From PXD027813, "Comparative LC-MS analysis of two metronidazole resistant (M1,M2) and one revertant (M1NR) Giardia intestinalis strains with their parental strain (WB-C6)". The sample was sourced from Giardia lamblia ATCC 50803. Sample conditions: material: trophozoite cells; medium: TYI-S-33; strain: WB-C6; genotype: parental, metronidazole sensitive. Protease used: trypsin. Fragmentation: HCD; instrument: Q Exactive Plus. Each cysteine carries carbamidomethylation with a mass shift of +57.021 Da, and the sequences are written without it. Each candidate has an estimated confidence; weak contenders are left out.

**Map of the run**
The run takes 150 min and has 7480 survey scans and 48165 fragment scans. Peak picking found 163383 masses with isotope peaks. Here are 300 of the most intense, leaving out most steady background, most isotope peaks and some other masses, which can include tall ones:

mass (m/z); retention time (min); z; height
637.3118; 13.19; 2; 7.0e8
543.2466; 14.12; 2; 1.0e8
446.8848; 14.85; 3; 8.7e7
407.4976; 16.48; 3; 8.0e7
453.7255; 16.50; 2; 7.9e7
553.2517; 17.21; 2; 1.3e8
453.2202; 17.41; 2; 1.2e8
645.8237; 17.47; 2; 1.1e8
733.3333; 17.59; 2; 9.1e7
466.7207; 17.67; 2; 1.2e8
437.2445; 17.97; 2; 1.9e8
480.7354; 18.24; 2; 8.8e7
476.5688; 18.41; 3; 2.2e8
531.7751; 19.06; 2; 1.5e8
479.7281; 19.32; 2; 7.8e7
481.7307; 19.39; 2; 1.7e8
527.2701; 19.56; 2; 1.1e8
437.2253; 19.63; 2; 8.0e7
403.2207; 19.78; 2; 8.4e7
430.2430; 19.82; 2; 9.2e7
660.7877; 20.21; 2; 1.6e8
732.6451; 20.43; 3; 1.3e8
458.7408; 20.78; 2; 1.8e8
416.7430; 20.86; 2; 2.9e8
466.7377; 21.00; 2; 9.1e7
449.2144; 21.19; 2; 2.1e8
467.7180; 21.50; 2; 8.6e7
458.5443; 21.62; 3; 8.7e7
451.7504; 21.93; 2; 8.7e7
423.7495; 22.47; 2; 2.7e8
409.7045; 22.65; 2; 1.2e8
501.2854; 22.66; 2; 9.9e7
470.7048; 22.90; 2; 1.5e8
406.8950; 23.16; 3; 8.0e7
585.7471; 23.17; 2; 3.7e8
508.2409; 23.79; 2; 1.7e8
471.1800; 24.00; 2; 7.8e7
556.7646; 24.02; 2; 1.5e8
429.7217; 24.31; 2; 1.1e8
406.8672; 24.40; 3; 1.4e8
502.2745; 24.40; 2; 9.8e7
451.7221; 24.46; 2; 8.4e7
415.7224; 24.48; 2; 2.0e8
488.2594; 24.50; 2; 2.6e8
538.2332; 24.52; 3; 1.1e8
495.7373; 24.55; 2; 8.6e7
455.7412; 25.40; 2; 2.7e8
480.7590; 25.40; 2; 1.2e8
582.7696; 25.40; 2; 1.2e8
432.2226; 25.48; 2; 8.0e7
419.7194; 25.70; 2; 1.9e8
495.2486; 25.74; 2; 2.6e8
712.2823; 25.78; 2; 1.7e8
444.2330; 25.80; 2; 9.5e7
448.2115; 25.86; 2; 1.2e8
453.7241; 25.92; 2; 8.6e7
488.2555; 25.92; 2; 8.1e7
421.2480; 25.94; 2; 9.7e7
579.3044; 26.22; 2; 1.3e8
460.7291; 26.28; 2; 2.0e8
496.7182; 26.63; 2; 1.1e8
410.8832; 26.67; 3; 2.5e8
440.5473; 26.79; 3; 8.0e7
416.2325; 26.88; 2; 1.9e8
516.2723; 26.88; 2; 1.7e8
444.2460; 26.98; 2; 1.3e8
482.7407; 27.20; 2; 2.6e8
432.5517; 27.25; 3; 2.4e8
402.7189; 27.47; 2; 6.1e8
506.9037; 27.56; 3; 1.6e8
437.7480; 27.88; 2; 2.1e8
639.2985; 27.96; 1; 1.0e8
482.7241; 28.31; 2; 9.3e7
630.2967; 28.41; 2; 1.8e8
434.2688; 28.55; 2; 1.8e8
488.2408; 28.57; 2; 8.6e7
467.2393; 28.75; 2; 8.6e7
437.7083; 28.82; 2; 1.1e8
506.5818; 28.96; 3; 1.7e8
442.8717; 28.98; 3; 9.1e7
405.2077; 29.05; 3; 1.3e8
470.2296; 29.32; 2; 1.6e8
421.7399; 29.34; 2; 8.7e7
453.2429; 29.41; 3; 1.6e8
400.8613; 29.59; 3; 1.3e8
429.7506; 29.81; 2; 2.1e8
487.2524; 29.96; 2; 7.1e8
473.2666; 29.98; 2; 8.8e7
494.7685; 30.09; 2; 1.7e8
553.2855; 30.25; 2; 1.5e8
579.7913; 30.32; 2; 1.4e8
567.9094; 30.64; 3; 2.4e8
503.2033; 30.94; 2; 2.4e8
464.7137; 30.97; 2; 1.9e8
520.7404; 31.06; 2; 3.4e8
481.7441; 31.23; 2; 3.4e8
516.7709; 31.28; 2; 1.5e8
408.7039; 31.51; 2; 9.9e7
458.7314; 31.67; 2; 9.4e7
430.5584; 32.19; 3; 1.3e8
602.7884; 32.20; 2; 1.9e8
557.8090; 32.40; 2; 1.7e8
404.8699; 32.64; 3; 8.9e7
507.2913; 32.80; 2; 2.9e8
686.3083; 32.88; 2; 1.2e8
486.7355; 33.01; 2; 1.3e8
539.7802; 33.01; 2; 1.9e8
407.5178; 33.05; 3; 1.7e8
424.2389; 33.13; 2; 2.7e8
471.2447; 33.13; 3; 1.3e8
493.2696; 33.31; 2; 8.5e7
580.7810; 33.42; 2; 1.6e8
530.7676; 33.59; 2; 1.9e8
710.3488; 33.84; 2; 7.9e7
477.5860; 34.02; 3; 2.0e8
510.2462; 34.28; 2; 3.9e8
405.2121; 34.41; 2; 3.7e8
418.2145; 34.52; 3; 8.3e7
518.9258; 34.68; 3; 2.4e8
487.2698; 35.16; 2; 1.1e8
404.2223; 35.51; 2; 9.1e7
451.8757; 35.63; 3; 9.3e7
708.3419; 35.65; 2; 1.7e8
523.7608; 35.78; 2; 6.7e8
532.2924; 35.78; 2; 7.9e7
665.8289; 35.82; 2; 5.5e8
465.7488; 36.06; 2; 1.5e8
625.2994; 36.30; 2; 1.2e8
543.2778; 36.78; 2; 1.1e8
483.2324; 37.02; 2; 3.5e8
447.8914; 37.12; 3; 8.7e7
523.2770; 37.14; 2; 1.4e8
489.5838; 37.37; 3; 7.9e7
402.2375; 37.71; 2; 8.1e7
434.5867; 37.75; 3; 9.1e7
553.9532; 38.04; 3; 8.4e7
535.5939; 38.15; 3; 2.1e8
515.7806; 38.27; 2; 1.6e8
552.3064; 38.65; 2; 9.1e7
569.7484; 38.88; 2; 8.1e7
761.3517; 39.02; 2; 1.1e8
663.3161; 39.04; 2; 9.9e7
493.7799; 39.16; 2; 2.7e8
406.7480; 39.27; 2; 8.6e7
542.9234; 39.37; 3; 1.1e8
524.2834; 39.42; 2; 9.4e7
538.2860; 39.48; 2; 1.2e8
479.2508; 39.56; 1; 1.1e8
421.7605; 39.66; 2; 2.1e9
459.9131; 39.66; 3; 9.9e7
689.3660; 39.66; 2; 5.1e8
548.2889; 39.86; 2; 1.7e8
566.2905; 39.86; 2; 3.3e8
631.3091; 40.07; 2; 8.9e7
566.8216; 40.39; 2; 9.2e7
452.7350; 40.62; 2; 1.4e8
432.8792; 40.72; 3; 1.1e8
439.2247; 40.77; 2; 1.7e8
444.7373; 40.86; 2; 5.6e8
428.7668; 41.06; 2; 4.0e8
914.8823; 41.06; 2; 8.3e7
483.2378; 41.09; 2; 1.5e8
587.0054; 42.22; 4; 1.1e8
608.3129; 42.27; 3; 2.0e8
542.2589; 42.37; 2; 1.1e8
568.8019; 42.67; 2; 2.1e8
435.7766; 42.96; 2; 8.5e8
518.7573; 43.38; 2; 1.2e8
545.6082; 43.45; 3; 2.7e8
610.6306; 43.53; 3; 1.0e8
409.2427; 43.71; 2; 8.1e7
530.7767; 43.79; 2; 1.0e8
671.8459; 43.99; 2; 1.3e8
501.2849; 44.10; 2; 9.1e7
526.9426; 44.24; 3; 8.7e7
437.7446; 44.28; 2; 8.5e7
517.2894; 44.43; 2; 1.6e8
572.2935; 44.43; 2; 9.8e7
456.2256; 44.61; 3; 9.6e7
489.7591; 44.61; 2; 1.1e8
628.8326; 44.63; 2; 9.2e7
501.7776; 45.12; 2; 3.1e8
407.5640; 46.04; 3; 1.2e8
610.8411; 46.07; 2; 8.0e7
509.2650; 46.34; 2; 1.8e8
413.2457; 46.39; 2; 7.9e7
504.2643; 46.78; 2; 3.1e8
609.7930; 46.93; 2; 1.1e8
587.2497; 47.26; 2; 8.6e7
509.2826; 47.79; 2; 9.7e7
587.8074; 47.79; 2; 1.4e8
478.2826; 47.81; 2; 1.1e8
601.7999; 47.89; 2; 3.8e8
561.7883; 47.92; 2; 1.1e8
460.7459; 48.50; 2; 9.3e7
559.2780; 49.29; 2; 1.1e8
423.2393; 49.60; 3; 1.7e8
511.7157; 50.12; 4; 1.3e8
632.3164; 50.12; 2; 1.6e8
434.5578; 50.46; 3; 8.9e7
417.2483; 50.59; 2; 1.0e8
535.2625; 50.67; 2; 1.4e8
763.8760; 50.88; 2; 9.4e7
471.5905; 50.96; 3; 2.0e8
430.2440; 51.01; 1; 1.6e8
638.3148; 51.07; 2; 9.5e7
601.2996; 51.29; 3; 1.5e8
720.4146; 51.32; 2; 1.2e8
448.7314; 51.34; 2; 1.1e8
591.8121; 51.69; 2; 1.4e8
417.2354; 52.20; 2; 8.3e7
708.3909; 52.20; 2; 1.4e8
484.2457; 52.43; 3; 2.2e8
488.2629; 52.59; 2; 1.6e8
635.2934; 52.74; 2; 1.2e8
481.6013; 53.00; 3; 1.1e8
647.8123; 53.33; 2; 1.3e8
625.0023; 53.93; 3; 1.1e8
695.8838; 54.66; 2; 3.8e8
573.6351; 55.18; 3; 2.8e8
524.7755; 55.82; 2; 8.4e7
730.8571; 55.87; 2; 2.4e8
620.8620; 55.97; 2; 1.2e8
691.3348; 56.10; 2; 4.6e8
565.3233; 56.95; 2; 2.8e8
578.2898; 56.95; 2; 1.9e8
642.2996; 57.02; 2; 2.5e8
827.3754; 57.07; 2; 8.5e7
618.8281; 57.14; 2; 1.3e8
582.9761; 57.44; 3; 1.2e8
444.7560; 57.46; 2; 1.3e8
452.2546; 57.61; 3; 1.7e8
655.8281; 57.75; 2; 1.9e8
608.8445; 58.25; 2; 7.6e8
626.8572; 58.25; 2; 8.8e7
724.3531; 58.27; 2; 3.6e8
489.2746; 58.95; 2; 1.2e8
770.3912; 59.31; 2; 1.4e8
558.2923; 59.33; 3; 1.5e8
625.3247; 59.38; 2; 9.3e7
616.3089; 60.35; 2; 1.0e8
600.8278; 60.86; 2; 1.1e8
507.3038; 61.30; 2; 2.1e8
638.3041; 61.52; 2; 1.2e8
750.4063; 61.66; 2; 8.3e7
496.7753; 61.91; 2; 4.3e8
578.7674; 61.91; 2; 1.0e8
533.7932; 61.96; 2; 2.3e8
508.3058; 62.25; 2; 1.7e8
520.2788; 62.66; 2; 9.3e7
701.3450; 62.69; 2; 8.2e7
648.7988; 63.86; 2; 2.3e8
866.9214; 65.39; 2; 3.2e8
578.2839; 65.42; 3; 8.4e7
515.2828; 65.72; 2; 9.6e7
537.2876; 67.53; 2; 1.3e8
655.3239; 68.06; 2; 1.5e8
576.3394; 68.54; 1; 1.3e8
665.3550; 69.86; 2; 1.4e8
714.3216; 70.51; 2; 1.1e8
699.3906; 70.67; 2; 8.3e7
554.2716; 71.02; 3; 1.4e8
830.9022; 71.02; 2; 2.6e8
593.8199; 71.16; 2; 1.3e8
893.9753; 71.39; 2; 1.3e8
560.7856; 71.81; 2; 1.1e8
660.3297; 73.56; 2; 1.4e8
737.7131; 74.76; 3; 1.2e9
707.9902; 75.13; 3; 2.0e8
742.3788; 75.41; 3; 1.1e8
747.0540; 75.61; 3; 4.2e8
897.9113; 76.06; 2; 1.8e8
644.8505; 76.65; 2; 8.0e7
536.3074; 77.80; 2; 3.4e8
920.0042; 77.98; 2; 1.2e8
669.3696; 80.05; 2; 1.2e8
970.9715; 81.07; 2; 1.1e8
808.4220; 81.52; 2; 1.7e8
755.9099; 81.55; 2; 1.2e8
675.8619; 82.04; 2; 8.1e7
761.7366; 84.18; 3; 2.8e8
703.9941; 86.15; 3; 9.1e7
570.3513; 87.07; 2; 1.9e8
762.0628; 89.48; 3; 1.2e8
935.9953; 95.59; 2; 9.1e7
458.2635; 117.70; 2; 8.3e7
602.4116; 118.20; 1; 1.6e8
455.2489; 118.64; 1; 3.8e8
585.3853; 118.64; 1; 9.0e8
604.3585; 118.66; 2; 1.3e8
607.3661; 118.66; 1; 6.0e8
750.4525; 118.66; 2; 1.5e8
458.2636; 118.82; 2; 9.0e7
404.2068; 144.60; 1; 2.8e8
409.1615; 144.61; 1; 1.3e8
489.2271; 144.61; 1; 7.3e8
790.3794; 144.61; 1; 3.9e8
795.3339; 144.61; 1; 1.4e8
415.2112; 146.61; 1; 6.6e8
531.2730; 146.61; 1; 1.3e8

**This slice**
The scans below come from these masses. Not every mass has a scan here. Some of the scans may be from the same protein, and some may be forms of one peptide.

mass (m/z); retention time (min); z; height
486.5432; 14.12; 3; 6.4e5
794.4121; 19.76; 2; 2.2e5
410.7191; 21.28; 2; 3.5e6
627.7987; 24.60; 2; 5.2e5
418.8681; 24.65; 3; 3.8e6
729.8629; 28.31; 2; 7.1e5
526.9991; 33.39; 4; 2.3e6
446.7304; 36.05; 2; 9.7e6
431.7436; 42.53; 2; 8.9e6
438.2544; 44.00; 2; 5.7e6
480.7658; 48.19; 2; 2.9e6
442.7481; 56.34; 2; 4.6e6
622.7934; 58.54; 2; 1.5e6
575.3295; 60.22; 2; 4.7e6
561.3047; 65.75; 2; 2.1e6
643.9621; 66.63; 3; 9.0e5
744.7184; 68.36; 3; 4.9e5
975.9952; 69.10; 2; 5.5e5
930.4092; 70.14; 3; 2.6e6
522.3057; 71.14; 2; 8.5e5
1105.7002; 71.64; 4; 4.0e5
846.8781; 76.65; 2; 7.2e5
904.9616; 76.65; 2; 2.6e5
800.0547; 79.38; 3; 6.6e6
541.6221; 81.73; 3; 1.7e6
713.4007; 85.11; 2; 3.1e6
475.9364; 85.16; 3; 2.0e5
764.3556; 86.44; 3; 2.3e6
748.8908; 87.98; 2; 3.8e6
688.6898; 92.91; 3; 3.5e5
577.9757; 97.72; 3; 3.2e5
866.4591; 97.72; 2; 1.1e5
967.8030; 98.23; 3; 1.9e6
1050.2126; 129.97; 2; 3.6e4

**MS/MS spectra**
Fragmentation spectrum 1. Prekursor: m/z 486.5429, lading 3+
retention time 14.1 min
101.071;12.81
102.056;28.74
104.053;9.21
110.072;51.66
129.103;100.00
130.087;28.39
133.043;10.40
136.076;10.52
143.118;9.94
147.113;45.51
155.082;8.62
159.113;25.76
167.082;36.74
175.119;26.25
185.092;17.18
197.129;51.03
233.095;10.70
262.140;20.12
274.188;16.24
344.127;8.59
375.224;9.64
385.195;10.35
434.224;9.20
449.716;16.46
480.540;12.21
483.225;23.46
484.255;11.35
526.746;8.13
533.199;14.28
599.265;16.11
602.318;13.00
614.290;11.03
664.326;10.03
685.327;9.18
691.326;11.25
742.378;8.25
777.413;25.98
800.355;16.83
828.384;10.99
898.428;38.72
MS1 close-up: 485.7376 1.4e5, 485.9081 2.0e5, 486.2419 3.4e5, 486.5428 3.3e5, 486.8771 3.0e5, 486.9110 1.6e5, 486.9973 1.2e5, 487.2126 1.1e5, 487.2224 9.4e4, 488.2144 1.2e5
First choice: EMTMHHNSDIDK (high)
Explained peaks: 102.06 = a1+; 104.05 = Imm-M; 110.07 = Imm-H; 129.10 = y1-H2O+; 130.09 = y1-NH3+; 147.11 = y1+; 233.10 = a2+; 262.14 = y2+; 344.13 = b3-H2O+; 375.22 = y3+; 480.54 = precursor-H2O+++; 483.23 = y8++; 533.20 = b9-H2O++; 599.27 = y10++; 691.33 = y6+; 828.38 = y7+

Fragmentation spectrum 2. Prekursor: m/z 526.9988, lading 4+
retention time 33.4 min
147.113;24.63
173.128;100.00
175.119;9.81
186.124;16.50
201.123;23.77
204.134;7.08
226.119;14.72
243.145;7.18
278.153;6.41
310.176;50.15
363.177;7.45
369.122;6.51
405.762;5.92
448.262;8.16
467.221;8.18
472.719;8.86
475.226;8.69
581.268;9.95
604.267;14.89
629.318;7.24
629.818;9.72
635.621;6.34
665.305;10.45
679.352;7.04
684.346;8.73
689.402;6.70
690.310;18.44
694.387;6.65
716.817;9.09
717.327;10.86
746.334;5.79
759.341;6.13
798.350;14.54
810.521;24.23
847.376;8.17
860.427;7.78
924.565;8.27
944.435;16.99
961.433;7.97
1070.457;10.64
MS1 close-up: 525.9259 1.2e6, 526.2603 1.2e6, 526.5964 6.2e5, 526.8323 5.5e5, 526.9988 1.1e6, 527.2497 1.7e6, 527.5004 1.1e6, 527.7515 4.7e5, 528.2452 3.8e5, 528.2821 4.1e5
First choice: TVYPQHPSNHPTAYSDYK (fairly high)
Explained peaks: 147.11 = y1+; 173.13 = a2+; 201.12 = b2+; 226.12 = internal PQ; 310.18 = y2+; 363.18 = internal PQH; 472.72 = y8++; 581.27 = b10++; 635.62 = y16+++; 690.31 = y12++; 746.33 = y6+; 847.38 = y7+; 944.44 = y8+

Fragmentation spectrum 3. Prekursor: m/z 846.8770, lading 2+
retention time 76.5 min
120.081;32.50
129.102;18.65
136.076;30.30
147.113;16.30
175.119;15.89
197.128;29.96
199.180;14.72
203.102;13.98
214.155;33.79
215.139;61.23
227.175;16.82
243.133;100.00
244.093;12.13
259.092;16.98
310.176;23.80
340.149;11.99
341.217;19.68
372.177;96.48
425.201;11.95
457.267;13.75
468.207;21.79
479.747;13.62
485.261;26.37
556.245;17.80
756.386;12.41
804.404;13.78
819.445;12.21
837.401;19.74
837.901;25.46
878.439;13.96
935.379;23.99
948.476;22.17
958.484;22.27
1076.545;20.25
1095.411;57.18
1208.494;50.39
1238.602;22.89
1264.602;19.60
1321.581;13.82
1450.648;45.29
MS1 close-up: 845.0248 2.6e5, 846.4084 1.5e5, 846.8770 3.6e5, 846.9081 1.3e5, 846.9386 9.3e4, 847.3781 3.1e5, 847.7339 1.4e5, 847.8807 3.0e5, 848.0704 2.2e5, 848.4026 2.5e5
First choice: IEEIICSYEMDYK (high)
Explained peaks: 129.10 = y1-H2O+; 136.08 = Imm-Y; 147.11 = y1+; 199.18 = internal II-CO; 215.14 = a2+; 227.18 = internal II; 243.13 = b2+; 259.09 = internal EE; 310.18 = y2+; 372.18 = b3+; 425.20 = y3+; 457.27 = a4+; 485.26 = b4+; 556.25 = y4+; 935.38 = y7+; 1095.41 = y8+; 1208.49 = y9+; 1321.58 = y10+

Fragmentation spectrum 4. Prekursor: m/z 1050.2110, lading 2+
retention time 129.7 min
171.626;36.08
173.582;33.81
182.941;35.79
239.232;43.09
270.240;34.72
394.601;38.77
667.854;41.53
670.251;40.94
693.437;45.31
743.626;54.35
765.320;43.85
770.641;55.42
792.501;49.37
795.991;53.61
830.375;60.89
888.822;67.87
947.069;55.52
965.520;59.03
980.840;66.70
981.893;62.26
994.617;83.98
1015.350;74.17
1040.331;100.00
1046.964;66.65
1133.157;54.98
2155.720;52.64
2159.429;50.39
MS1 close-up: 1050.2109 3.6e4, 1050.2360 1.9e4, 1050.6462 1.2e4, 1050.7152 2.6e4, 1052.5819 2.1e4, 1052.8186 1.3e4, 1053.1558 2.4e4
First choice: no reliable match

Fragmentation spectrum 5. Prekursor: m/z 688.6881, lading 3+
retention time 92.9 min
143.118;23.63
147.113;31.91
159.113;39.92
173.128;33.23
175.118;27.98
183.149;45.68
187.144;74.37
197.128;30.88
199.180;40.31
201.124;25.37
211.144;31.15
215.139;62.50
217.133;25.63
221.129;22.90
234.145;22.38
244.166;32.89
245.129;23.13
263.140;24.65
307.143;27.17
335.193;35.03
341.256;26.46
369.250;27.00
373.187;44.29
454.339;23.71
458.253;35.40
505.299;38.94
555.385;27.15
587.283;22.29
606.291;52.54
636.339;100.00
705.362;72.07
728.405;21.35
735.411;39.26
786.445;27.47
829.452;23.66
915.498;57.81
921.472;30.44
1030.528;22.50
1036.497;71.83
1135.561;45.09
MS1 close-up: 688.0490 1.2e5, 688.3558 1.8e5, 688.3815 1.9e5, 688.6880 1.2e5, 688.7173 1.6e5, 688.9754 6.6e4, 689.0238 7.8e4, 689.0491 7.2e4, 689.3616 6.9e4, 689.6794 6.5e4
First choice: TLASQGFNLTDPIVAEVCK isolated at M+1 (fairly high)
Explained peaks: 147.11 = y1+; 187.14 = a2+; 197.13 = b2-H2O+; 215.14 = b2+; 307.14 = y2+; 458.25 = y8++; 606.29 = y5+; 705.36 = b7+; 915.50 = y8+; 1030.53 = y9+

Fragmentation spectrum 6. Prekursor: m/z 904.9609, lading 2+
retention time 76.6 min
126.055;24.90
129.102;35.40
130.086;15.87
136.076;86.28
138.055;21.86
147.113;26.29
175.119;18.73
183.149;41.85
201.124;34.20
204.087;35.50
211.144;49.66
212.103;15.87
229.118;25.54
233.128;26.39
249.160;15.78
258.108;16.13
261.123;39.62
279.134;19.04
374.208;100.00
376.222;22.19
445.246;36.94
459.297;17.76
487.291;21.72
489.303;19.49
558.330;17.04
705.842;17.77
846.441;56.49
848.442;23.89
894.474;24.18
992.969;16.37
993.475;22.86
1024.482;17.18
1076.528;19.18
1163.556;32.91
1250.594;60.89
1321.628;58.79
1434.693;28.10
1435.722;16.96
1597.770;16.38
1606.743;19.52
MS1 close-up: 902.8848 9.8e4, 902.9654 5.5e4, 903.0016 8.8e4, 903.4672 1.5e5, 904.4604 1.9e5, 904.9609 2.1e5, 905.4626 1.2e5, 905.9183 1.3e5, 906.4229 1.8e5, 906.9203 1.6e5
First choice: LPYLASSTEPMELSAAK isolated at M+1 (high)
Explained peaks: 129.10 = y1-H2O+; 130.09 = y1-NH3+; 136.08 = Imm-Y; 147.11 = y1+; 183.15 = a2+; 201.12 = y2-NH3+; 211.14 = b2+; 233.13 = internal PY-CO; 261.12 = internal PY; 374.21 = b3+; 376.22 = y4+; 445.25 = internal PYLA; 459.30 = a4+; 487.29 = b4+; 489.30 = y5+; 558.33 = b5+; 846.44 = y8+; 1076.53 = y10+; 1163.56 = y11+; 1250.59 = y12+; 1321.63 = y13+; 1597.77 = y15+

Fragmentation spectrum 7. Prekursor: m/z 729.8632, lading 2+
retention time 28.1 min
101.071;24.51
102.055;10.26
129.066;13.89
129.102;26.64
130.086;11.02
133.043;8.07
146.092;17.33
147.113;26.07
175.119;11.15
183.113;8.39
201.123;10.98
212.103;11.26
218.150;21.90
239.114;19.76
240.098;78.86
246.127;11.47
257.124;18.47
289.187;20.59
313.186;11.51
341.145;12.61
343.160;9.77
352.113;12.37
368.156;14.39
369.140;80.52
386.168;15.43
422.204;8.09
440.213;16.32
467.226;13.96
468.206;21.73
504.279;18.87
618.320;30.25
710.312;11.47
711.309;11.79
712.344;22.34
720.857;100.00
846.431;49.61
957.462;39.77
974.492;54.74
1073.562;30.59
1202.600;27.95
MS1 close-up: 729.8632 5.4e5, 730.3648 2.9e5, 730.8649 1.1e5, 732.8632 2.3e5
First choice: QQEVQDLNSQAAK (high)
Explained peaks: 101.07 = a1+; 102.06 = Imm-E; 129.10 = y1-H2O+; 130.09 = y1-NH3+; 147.11 = y1+; 201.12 = y2-NH3+; 218.15 = y2+; 239.11 = b2-H2O+; 240.10 = b2-NH3+; 257.12 = b2+; 289.19 = y3+; 343.16 = internal VQD; 368.16 = b3-H2O+; 369.14 = b3-NH3+; 386.17 = b3+; 467.23 = b4-H2O+; 468.21 = b4-NH3+; 504.28 = y5+; 618.32 = y6+; 710.31 = b6-H2O+; 720.86 = precursor-H2O++; 846.43 = y8+; 957.46 = y9-NH3+; 974.49 = y9+; 1073.56 = y10+; 1202.60 = y11+

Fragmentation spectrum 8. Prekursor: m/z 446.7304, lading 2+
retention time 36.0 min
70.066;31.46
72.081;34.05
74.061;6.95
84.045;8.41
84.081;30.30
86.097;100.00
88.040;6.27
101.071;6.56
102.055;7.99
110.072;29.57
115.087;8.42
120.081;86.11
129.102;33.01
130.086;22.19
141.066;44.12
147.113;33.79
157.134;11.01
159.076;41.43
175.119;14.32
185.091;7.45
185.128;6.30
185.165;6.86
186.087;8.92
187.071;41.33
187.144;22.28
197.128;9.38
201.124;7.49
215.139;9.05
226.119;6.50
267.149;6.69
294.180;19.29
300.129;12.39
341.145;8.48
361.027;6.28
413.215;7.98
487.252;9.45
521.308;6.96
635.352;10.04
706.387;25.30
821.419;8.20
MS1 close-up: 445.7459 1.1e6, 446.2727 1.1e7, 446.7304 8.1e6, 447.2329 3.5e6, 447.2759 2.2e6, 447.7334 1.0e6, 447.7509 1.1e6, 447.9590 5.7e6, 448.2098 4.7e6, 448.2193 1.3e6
First choice: ADANNIFK (high)
Explained peaks: 84.08 = Imm-K-NH3; 86.10 = Imm-L/I; 88.04 = Imm-D; 120.08 = Imm-F; 129.10 = y1-H2O+; 130.09 = y1-NH3+; 147.11 = y1+; 159.08 = a2+; 186.09 = internal AN; 187.07 = b2+; 294.18 = y2+; 300.13 = internal ANN; 413.22 = internal ANNI; 521.31 = y4+; 635.35 = y5+; 706.39 = y6+; 821.42 = y7+

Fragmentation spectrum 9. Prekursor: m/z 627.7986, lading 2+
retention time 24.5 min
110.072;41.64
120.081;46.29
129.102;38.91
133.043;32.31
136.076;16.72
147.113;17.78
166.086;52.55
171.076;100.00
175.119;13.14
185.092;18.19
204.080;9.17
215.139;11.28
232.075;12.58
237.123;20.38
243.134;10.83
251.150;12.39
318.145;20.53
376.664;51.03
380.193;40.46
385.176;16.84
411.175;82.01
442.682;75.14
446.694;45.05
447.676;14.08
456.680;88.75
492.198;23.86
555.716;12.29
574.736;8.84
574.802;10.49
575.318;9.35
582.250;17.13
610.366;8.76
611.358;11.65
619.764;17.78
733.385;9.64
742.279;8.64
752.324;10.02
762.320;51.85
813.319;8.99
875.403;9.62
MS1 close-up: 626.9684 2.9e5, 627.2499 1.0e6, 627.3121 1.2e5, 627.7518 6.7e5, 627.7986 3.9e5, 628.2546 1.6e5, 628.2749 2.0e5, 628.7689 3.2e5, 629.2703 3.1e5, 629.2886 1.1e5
First choice: LEHLPESNCR (fairly high)
Explained peaks: 110.07 = Imm-H; 133.04 = Imm-C(cam); 175.12 = y1+; 215.14 = a2+; 243.13 = b2+; 380.19 = b3+; 762.32 = y6+; 875.40 = y7+

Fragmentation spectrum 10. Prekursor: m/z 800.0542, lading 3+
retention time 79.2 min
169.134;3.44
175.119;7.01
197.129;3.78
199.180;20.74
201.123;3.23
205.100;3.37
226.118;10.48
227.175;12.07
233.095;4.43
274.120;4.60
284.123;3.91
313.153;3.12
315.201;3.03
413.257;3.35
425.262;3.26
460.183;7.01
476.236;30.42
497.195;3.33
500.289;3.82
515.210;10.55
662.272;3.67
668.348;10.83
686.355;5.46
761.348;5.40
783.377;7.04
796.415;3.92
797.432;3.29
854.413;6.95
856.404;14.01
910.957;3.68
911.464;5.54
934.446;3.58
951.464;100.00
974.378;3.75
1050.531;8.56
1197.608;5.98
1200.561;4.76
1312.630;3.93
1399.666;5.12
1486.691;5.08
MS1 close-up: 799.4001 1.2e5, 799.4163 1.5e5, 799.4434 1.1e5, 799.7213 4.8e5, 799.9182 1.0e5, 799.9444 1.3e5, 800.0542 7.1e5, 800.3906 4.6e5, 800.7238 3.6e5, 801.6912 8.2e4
First choice: LLWSADPQSSDFVPADNEHIR isolated at M+1 (high)
Explained peaks: 169.13 = internal VP-CO; 175.12 = y1+; 197.13 = internal VP; 199.18 = a2+; 226.12 = internal PQ; 227.18 = b2+; 274.12 = internal WS; 284.12 = internal ADP; 313.15 = internal PQS; 413.26 = b3+; 425.26 = y3+; 460.18 = internal WSAD; 476.24 = y8++; 500.29 = b4+; 515.21 = internal PQSSD; 668.35 = y5+; 686.36 = b6+; 783.38 = y6+; 854.41 = y7+; 856.40 = y15++; 911.46 = b8+; 934.45 = y8-NH3+; 951.46 = y8+; 1050.53 = y9+; 1197.61 = y10+; 1200.56 = b11+; 1312.63 = y11+; 1399.67 = y12+; 1486.69 = y13+

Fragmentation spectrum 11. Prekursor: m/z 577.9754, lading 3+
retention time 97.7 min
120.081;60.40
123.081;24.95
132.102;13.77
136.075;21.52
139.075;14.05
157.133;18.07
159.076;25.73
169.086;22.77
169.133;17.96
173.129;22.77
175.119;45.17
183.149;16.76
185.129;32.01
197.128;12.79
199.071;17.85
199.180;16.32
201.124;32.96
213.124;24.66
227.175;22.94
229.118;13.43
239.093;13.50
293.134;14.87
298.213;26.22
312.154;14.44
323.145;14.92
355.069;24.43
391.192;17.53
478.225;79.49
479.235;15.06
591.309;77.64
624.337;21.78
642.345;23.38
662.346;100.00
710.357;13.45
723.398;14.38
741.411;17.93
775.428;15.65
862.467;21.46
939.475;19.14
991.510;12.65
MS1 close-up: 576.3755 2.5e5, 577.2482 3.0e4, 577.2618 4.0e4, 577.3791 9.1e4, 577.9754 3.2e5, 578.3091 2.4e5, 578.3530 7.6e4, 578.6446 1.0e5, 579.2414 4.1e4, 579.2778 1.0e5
First choice: QLAESLVESLALSTDR (high)
Explained peaks: 157.13 = internal LA-CO; 173.13 = internal SL-CO; 175.12 = y1+; 185.13 = internal LA; 201.12 = internal SL; 229.12 = internal VE; 298.21 = internal LAL; 391.19 = y3+; 478.23 = y4+; 591.31 = y5+; 624.34 = b6-H2O+; 642.35 = b6+; 662.35 = y6+; 723.40 = b7-H2O+; 741.41 = b7+; 775.43 = y7+; 862.47 = y8+; 939.48 = b9-H2O+; 991.51 = y9+

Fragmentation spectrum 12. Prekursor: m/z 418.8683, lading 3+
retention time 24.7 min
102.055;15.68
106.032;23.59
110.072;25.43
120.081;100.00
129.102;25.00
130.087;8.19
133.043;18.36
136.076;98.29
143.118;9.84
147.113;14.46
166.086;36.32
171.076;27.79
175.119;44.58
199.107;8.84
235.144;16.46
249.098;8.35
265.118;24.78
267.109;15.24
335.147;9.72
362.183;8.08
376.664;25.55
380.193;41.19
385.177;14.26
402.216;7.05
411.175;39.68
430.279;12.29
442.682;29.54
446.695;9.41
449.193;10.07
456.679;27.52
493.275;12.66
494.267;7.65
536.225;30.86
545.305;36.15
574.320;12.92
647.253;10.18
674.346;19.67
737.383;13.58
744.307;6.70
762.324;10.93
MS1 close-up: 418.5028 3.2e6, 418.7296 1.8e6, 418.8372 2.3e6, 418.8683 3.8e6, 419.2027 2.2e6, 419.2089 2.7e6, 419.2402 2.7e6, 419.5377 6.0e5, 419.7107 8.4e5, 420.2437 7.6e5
Same neutral mass as scan 9, in a different charge state and at about the same time. Shared peaks include that scan's b3+, y1+ and y6+.
First choice: LEHLPESNCR (high)
Explained peaks: 102.06 = Imm-E; 110.07 = Imm-H; 133.04 = Imm-C(cam); 175.12 = y1+; 335.15 = y2+; 362.18 = b3-H2O+; 380.19 = b3+; 449.19 = y3+; 493.28 = b4+; 536.23 = y4+; 647.25 = y5-H2O+; 744.31 = y6-H2O+; 762.32 = y6+

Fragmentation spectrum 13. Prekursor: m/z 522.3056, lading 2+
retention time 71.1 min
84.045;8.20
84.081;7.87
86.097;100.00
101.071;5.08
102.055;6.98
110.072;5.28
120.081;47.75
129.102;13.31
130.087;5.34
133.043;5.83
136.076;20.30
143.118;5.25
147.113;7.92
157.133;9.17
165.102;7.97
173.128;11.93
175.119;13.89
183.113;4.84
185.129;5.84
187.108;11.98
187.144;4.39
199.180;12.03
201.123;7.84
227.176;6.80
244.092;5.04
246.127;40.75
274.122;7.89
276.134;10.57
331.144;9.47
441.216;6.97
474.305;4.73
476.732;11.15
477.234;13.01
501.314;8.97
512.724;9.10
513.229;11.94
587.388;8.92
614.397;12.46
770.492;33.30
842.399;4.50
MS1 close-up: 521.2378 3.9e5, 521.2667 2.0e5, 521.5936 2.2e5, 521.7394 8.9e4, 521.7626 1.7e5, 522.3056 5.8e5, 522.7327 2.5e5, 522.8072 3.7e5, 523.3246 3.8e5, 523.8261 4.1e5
First choice: CIGVLGGLVR (high)
Explained peaks: 86.10 = Imm-L/I; 133.04 = a1+; 175.12 = y1+; 246.13 = a2+; 274.12 = b2+; 331.14 = b3+; 501.31 = y5+; 614.40 = y6+; 770.49 = y8+

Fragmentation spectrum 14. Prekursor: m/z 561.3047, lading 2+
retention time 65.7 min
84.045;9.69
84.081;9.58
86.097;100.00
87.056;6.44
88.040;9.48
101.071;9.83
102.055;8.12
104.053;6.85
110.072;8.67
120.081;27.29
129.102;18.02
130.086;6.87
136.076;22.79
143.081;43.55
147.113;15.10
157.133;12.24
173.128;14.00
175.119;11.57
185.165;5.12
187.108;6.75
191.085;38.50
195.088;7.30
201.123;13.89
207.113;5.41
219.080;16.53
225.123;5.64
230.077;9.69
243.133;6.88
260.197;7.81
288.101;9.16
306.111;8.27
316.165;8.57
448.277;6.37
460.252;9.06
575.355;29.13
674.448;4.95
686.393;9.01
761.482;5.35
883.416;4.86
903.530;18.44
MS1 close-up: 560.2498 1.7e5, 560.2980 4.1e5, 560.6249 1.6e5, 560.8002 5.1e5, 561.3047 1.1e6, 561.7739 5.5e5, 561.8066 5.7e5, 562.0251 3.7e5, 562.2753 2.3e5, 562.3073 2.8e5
First choice: SMSLQPAFIK (high)
Explained peaks: 84.05 = Imm-Q-NH3; 84.08 = Imm-K-NH3; 86.10 = Imm-L/I; 101.07 = Imm-Q; 104.05 = Imm-M; 120.08 = Imm-F; 129.10 = y1-H2O+; 130.09 = y1-NH3+; 147.11 = y1+; 173.13 = internal SL-CO; 191.09 = a2+; 201.12 = internal SL; 219.08 = b2+; 260.20 = y2+; 288.10 = b3-H2O+; 306.11 = b3+; 316.17 = internal PAF; 575.36 = y5+; 686.39 = y6-NH3+; 903.53 = y8+

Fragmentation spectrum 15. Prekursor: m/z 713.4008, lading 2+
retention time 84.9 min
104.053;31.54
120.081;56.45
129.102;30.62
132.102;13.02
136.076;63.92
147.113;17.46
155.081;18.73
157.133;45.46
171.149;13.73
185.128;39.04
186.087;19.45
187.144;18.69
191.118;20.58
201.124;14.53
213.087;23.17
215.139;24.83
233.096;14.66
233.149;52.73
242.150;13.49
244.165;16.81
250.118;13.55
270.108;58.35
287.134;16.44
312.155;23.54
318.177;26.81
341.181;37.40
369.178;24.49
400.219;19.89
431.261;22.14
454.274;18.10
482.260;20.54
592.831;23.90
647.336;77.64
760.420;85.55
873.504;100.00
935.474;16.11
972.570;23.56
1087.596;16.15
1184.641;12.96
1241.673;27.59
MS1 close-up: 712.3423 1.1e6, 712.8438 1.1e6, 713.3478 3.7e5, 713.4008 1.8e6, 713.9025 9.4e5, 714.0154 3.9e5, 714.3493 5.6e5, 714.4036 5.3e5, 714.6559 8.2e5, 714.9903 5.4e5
First choice: LAGPDVLISELGNK (high)
Explained peaks: 129.10 = y1-H2O+; 147.11 = y1+; 155.08 = internal GP; 157.13 = a2+; 185.13 = b2+; 201.12 = internal IS; 213.09 = internal PD; 242.15 = b3+; 270.11 = internal GPD; 312.16 = internal PDV; 318.18 = y3+; 369.18 = internal GPDV; 431.26 = y4+; 592.83 = y11++; 647.34 = y6+; 760.42 = y7+; 873.50 = y8+; 972.57 = y9+; 1087.60 = y10+; 1184.64 = y11+; 1241.67 = y12+

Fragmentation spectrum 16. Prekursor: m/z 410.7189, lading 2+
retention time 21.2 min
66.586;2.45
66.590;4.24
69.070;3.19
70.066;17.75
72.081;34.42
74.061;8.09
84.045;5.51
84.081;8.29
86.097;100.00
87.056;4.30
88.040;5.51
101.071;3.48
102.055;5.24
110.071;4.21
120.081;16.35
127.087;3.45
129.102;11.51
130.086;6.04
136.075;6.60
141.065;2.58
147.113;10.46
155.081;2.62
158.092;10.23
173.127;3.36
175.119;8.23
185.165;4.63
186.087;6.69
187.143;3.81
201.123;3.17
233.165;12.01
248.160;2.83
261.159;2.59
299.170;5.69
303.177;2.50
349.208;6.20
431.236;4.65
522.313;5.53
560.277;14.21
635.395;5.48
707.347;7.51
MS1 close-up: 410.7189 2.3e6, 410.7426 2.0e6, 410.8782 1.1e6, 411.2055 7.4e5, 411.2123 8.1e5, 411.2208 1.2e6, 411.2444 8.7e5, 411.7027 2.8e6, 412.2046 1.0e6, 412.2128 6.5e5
First choice: IFEQGAR (fairly high)
Explained peaks: 84.05 = Imm-E-H2O; 86.10 = Imm-L/I; 101.07 = Imm-Q; 102.06 = Imm-E; 120.08 = Imm-F; 158.09 = y1-NH3+; 175.12 = y1+; 186.09 = internal QG; 233.17 = a2+; 261.16 = b2+; 303.18 = y3+; 431.24 = y4+; 560.28 = y5+; 707.35 = y6+

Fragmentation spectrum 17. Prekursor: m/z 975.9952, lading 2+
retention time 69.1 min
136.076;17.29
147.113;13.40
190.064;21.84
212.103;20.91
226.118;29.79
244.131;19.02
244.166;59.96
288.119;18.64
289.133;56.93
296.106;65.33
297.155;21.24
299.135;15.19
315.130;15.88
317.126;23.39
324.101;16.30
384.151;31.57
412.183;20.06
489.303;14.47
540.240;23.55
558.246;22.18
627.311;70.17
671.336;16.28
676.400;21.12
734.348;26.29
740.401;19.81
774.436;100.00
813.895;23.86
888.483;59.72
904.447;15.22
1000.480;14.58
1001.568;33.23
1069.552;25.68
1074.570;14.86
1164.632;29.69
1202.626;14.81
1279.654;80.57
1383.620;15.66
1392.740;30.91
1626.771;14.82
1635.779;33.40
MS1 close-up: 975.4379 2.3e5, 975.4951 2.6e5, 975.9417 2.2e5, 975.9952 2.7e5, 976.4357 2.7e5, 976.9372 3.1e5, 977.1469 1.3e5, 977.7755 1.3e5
First choice: AATADQIDYLNPTSTQIK isolated at M+1 (high)
Explained peaks: 136.08 = Imm-Y; 147.11 = y1+; 212.10 = internal NP; 226.12 = b3-H2O+; 244.13 = b3+; 288.12 = internal TAD; 297.16 = b4-H2O+; 315.13 = internal ADQ; 412.18 = b5-H2O+; 489.30 = y4+; 540.24 = b6-H2O+; 558.25 = b6+; 671.34 = b7+; 774.44 = y7+; 888.48 = y8+; 904.45 = y16++; 1001.57 = y9+; 1164.63 = y10+; 1279.65 = y11+; 1392.74 = y12+

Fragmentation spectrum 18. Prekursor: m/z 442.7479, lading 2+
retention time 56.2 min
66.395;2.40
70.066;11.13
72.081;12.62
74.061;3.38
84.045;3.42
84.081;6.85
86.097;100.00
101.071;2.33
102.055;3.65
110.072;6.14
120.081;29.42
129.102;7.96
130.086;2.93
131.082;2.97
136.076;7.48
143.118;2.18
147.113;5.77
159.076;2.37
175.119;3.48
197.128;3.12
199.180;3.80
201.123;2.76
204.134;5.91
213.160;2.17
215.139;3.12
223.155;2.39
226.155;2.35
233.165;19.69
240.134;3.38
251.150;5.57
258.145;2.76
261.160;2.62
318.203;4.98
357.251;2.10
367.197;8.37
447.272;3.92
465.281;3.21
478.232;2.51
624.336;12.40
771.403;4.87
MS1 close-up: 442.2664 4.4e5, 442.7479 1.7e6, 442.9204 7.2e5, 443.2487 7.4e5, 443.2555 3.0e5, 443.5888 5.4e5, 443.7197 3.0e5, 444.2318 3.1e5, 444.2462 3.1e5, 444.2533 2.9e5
First choice: LFGSIYGK (medium)
Explained peaks: 84.08 = Imm-K-NH3; 86.10 = Imm-L/I; 120.08 = Imm-F; 129.10 = y1-H2O+; 130.09 = y1-NH3+; 136.08 = Imm-Y; 147.11 = y1+; 201.12 = internal SI; 204.13 = y2+; 233.17 = a2+; 240.13 = internal GSI-H2O; 258.15 = internal GSI; 261.16 = b2+; 367.20 = y3+; 624.34 = y6+; 771.40 = y7+

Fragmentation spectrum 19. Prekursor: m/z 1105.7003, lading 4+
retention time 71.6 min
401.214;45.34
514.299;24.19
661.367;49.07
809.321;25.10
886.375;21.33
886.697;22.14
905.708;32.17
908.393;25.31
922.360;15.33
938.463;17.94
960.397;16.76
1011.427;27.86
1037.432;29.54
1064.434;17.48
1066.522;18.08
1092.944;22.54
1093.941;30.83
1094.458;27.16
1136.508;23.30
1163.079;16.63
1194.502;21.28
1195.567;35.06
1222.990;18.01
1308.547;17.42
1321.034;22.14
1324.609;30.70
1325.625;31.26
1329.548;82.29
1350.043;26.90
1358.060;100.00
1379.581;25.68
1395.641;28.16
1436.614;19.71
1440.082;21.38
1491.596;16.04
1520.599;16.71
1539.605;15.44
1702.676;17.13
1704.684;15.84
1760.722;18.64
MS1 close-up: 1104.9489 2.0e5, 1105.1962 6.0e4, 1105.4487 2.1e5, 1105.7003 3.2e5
First choice: unknown

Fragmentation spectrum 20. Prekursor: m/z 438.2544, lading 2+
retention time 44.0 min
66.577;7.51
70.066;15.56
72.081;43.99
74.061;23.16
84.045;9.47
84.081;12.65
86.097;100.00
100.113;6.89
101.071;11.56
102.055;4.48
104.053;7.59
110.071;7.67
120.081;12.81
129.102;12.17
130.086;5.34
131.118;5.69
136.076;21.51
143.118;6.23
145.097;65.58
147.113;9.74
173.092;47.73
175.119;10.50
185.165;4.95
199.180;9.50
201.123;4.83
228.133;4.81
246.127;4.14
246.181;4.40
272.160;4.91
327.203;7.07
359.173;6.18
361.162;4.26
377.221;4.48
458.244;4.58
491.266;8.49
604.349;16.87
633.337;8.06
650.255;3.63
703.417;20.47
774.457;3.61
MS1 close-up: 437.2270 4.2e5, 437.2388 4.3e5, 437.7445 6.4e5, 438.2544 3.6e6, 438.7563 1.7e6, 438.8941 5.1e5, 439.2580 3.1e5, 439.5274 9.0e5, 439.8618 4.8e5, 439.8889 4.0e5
First choice: TAVLNMVK (high)
Explained peaks: 72.08 = Imm-V; 74.06 = a1+; 84.08 = Imm-K-NH3; 86.10 = Imm-L/I; 104.05 = Imm-M; 129.10 = y1-H2O+; 130.09 = y1-NH3+; 145.10 = a2+; 147.11 = y1+; 173.09 = b2+; 228.13 = internal LN; 246.18 = y2+; 272.16 = b3+; 327.20 = internal VLN; 359.17 = internal LNM; 377.22 = y3+; 458.24 = internal VLNM; 491.27 = y4+; 604.35 = y5+; 703.42 = y6+; 774.46 = y7+

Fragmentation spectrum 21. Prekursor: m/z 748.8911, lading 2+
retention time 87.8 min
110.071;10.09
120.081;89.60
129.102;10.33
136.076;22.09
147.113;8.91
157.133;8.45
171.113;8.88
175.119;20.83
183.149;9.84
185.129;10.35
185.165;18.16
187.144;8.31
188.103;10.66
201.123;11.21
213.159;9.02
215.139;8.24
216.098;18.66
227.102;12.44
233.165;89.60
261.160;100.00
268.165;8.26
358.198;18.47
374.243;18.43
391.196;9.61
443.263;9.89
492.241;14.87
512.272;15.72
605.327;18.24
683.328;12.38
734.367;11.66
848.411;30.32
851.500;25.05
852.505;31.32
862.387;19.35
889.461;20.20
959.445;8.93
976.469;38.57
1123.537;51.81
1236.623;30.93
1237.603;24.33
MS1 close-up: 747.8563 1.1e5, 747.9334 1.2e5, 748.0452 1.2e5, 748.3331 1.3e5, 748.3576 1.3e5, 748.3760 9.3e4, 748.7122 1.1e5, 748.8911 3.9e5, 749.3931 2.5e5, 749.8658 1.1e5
First choice: FLLFQNELTSER (high)
Explained peaks: 120.08 = Imm-F; 175.12 = y1+; 187.14 = internal LT-CO; 215.14 = internal LT; 233.17 = a2+; 261.16 = b2+; 374.24 = b3+; 391.20 = y3+; 492.24 = y4+; 605.33 = y5+; 734.37 = y6+; 848.41 = y7+; 959.45 = y8-NH3+; 976.47 = y8+; 1123.54 = y9+; 1236.62 = y10+

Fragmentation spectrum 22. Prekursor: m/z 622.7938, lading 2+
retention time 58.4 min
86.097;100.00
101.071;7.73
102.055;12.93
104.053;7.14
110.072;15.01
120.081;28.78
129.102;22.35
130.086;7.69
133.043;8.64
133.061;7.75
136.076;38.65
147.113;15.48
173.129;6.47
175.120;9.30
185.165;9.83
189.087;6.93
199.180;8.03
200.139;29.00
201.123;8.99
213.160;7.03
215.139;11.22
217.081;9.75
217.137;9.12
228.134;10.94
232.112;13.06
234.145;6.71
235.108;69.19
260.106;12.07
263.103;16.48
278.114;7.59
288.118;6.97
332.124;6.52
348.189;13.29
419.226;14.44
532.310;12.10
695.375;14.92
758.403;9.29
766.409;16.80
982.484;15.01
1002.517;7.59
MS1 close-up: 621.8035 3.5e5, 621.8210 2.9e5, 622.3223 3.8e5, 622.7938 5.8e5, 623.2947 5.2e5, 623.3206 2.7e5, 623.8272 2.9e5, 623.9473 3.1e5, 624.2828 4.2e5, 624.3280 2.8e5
First choice: DFSEAYLANSK (high)
Explained peaks: 86.10 = Imm-L/I; 102.06 = Imm-E; 120.08 = Imm-F; 129.10 = y1-H2O+; 130.09 = y1-NH3+; 136.08 = Imm-Y; 147.11 = y1+; 189.09 = internal SE-CO; 217.08 = internal SE; 234.15 = y2+; 235.11 = a2+; 263.10 = b2+; 288.12 = internal SEA; 332.12 = b3-H2O+; 348.19 = y3+; 419.23 = y4+; 532.31 = y5+; 695.38 = y6+; 766.41 = y7+; 982.48 = y9+

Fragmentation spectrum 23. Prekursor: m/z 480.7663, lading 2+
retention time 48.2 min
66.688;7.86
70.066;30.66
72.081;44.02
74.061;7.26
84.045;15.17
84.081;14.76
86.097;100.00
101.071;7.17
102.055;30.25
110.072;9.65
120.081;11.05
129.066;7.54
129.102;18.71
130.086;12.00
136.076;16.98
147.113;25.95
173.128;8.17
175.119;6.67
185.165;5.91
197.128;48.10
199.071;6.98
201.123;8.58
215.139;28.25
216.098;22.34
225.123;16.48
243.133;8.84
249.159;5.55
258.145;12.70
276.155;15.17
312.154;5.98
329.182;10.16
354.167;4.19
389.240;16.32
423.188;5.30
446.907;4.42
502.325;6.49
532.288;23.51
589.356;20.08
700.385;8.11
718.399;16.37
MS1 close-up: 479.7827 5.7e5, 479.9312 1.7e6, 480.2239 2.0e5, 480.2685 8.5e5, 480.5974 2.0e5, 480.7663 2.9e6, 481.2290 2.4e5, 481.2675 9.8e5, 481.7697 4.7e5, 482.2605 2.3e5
First choice: ELESIIEK (high)
Explained peaks: 84.05 = Imm-E-H2O; 84.08 = Imm-K-NH3; 86.10 = Imm-L/I; 102.06 = a1+; 129.10 = y1-H2O+; 130.09 = y1-NH3+; 147.11 = y1+; 173.13 = internal SI-CO; 201.12 = internal SI; 215.14 = a2+; 225.12 = b2-H2O+; 243.13 = b2+; 258.15 = y2-H2O+; 276.16 = y2+; 354.17 = b3-H2O+; 389.24 = y3+; 502.33 = y4+; 589.36 = y5+; 700.39 = y6-H2O+; 718.40 = y6+

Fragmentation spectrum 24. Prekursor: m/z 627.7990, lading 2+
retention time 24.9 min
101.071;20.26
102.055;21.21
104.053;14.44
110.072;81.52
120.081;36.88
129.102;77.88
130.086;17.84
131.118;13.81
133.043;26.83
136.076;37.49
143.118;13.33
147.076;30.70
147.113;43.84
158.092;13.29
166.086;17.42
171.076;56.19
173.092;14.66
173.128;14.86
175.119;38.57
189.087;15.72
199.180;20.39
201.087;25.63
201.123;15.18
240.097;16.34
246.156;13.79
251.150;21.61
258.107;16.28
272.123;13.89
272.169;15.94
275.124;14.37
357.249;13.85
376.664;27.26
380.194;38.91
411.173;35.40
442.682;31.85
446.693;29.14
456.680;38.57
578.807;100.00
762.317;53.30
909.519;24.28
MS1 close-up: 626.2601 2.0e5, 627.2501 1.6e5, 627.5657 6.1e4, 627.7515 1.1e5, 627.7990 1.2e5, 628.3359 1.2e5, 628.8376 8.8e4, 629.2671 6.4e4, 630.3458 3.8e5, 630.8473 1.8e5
Same neutral mass as scan 12, in a different charge state and at about the same time. Recurring here: that scan's b3+, y1+ and y6+.
First choice: LEHLPESNCR (fairly high)
Explained peaks: 102.06 = Imm-E; 110.07 = Imm-H; 133.04 = Imm-C(cam); 158.09 = y1-NH3+; 175.12 = y1+; 380.19 = b3+; 762.32 = y6+

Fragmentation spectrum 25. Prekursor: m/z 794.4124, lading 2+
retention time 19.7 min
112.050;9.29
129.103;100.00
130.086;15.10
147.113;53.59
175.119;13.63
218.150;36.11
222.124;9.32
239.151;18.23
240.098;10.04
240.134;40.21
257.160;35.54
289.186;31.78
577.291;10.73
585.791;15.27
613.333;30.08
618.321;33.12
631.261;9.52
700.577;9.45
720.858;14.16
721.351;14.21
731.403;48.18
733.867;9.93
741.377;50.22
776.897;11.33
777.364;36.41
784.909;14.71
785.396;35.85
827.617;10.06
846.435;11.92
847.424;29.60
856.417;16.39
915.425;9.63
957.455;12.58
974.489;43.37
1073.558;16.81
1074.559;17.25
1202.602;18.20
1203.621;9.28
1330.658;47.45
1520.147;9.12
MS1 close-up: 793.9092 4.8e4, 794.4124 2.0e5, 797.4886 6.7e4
First choice: KQQEVQDLNSQAAK isolated at M+1 (high)
Explained peaks: 129.10 = y1-H2O+; 130.09 = y1-NH3+; 147.11 = y1+; 218.15 = y2+; 239.15 = b2-H2O+; 240.13 = b2-NH3+; 257.16 = b2+; 289.19 = y3+; 585.79 = b10++; 613.33 = b5+; 618.32 = y6+; 720.86 = b13++; 721.35 = y13-NH3++; 731.40 = y7+; 784.91 = precursor-H2O++; 785.40 = precursor-NH3++; 846.44 = y8+; 856.42 = b7+; 957.46 = y9-NH3+; 974.49 = y9+; 1073.56 = y10+; 1074.56 = y10+ isotope; 1202.60 = y11+; 1330.66 = y12+

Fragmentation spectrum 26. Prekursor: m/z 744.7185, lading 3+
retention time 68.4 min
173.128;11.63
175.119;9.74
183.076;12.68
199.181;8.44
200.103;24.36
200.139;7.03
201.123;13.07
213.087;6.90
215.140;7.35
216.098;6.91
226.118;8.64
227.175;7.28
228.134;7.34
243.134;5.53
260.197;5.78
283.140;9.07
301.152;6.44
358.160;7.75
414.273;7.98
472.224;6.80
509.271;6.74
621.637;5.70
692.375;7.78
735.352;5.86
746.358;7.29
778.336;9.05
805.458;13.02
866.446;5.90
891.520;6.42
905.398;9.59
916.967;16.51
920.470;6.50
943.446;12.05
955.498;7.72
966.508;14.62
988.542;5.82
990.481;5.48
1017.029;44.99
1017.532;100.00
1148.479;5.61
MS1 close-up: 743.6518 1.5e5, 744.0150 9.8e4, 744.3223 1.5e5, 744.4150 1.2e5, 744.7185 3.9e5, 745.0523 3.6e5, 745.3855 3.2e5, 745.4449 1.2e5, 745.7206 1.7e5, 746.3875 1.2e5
First choice: AQTVTSRPNPYPDLTATFPR (high)
Explained peaks: 173.13 = internal TV-CO; 175.12 = y1+; 183.08 = b2-NH3+; 200.10 = b2+; 201.12 = internal TV; 213.09 = internal PD; 215.14 = internal LT; 283.14 = b3-H2O+; 301.15 = b3+; 472.22 = internal PNPY; 509.27 = y9++; 692.38 = y6+; 805.46 = y7+; 866.45 = y15++; 916.97 = y16++; 955.50 = b9+; 966.51 = y17++; 1017.03 = y18++; 1017.53 = y9+

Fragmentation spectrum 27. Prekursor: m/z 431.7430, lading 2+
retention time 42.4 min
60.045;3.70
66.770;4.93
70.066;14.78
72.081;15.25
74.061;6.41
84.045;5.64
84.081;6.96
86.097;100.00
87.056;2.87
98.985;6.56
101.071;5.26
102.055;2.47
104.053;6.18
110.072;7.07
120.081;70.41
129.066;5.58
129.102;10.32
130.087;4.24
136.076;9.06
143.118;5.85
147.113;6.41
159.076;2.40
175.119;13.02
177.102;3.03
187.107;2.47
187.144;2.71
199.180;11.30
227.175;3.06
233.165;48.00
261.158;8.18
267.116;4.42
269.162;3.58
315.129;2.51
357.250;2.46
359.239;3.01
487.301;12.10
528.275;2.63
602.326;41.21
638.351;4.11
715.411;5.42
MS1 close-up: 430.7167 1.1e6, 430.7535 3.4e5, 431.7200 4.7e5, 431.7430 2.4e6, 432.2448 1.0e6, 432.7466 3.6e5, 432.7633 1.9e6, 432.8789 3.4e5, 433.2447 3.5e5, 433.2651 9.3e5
First choice: FIDQALR (high)
Explained peaks: 84.05 = Imm-Q-NH3; 86.10 = Imm-L/I; 101.07 = Imm-Q; 120.08 = Imm-F; 175.12 = y1+; 233.17 = a2+; 261.16 = b2+; 315.13 = internal DQA; 359.24 = y3+; 487.30 = y4+; 602.33 = y5+; 715.41 = y6+

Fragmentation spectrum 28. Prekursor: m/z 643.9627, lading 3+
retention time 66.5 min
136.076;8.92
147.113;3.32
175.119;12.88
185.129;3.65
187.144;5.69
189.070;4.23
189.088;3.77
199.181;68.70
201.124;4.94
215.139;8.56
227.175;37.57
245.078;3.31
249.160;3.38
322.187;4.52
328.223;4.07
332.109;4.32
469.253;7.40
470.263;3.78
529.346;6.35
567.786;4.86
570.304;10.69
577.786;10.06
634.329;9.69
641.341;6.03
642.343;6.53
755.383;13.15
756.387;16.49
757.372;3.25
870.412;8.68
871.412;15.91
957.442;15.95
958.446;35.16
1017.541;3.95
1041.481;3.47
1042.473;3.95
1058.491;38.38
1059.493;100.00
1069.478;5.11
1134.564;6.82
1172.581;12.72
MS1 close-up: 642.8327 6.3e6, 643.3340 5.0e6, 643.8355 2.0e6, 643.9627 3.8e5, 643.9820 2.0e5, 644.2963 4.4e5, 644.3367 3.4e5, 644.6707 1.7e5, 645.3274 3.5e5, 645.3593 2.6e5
First choice: GMISDEYPVSHYMVSSK (very low)
Explained peaks: 136.08 = Imm-Y; 147.11 = y1+; 189.07 = b2+; 567.79 = y10++; 871.41 = y15++; 1134.56 = y10+

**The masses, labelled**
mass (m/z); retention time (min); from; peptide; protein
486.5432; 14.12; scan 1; EMTMHHNSDIDK; Uncharacterized protein (A8BCH6)
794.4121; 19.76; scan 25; KQQEVQDLNSQAAK isolated at M+1; Uncharacterized protein (A8BCH6)
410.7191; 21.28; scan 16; IFEQGAR; Uncharacterized protein (A8BCH6)
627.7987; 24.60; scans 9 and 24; LEHLPESNCR; Uncharacterized protein (A8BRD5)
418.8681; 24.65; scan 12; LEHLPESNCR; Uncharacterized protein (A8BRD5)
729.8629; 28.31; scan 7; QQEVQDLNSQAAK; Uncharacterized protein (A8BCH6)
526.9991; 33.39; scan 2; TVYPQHPSNHPTAYSDYK; Uncharacterized protein (A8BRD5)
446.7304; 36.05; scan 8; ADANNIFK; Uncharacterized protein (A8BUY9)
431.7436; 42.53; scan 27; FIDQALR; Uncharacterized protein (A8BUY9)
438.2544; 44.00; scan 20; TAVLNMVK; Uncharacterized protein (A8BUY9)
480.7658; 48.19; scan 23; ELESIIEK; ENC6 protein (A8BNJ4)
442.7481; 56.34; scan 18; LFGSIYGK (uncertain); Uncharacterized protein (A8BUY9), if the peptide is right
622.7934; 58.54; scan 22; DFSEAYLANSK; ENC6 protein (A8BNJ4)
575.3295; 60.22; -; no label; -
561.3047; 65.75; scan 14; SMSLQPAFIK; Methionine aminopeptidase 2 (A0A644F510)
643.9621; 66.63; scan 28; GMISDEYPVSHYMVSSK (only a guess); Methionine aminopeptidase 2 (A0A644F510), if the peptide is right
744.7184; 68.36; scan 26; AQTVTSRPNPYPDLTATFPR; Uncharacterized protein (A8BRD5)
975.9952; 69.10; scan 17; AATADQIDYLNPTSTQIK isolated at M+1; Uncharacterized protein (A8BRD5)
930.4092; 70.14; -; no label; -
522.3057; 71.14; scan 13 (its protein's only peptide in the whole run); CIGVLGGLVR; Uncharacterized protein (A8BJ67) (rests on one peptide)
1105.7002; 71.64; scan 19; no label; -
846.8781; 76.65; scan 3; IEEIICSYEMDYK; Methionine aminopeptidase 2 (A0A644F510)
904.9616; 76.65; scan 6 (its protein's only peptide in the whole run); LPYLASSTEPMELSAAK isolated at M+1; Uncharacterized protein (A8BJ67) (rests on one peptide)
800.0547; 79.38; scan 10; LLWSADPQSSDFVPADNEHIR isolated at M+1; Methionine aminopeptidase 2 (A0A644F510)
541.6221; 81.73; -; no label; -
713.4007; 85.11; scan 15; LAGPDVLISELGNK; Methionine aminopeptidase 2 (A0A644F510)
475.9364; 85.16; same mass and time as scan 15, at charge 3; LAGPDVLISELGNK; Methionine aminopeptidase 2 (A0A644F510)
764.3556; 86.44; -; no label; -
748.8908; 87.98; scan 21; FLLFQNELTSER; Uncharacterized protein (A8BUY9)
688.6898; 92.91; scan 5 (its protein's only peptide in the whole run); TLASQGFNLTDPIVAEVCK isolated at M+1; Uncharacterized protein (A8BJ67) (rests on one peptide)
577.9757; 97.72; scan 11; QLAESLVESLALSTDR; ENC6 protein (A8BNJ4)
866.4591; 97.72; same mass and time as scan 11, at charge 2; QLAESLVESLALSTDR; ENC6 protein (A8BNJ4)
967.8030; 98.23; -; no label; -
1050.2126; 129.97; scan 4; no label; -

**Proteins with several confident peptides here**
- Scans 1, 7, 16 and 25: 4 peptides of Uncharacterized protein (GL50803_008974, A8BCH6). These scans cover residues 15-28, 57-63 and 101-112 of its 175 residues.
- Scans 2, 9, 12, 17, 24 and 26: 4 peptides of Uncharacterized protein (GL50803_0017375, A8BRD5). These scans cover residues 133-152, 200-209, 260-277 and 280-297 of its 362 residues.
- Scans 3, 10, 14 and 15: 4 peptides of Methionine aminopeptidase 2 (GL50803_0086600, A0A644F510). These scans cover residues 45-65, 200-226 and 303-312 of its 396 residues. Scan 28 may belong here too.
- Scans 5, 6 and 13: 3 peptides of Uncharacterized protein (GL50803_0017110, A8BJ67). These scans cover residues 255-273, 477-493 and 903-912 of its 981 residues.
- Scans 8, 20, 21 and 27: 4 peptides of Uncharacterized protein (GL50803_0011129, A8BUY9). These scans cover residues 26-33, 64-71, 130-136 and 163-174 of its 315 residues. Scan 18 may belong here too.
- Scans 11, 22 and 23: 3 peptides of ENC6 protein (GL50803_0024372, A8BNJ4). These scans cover residues 131-146, 241-251 and 274-281 of its 353 residues.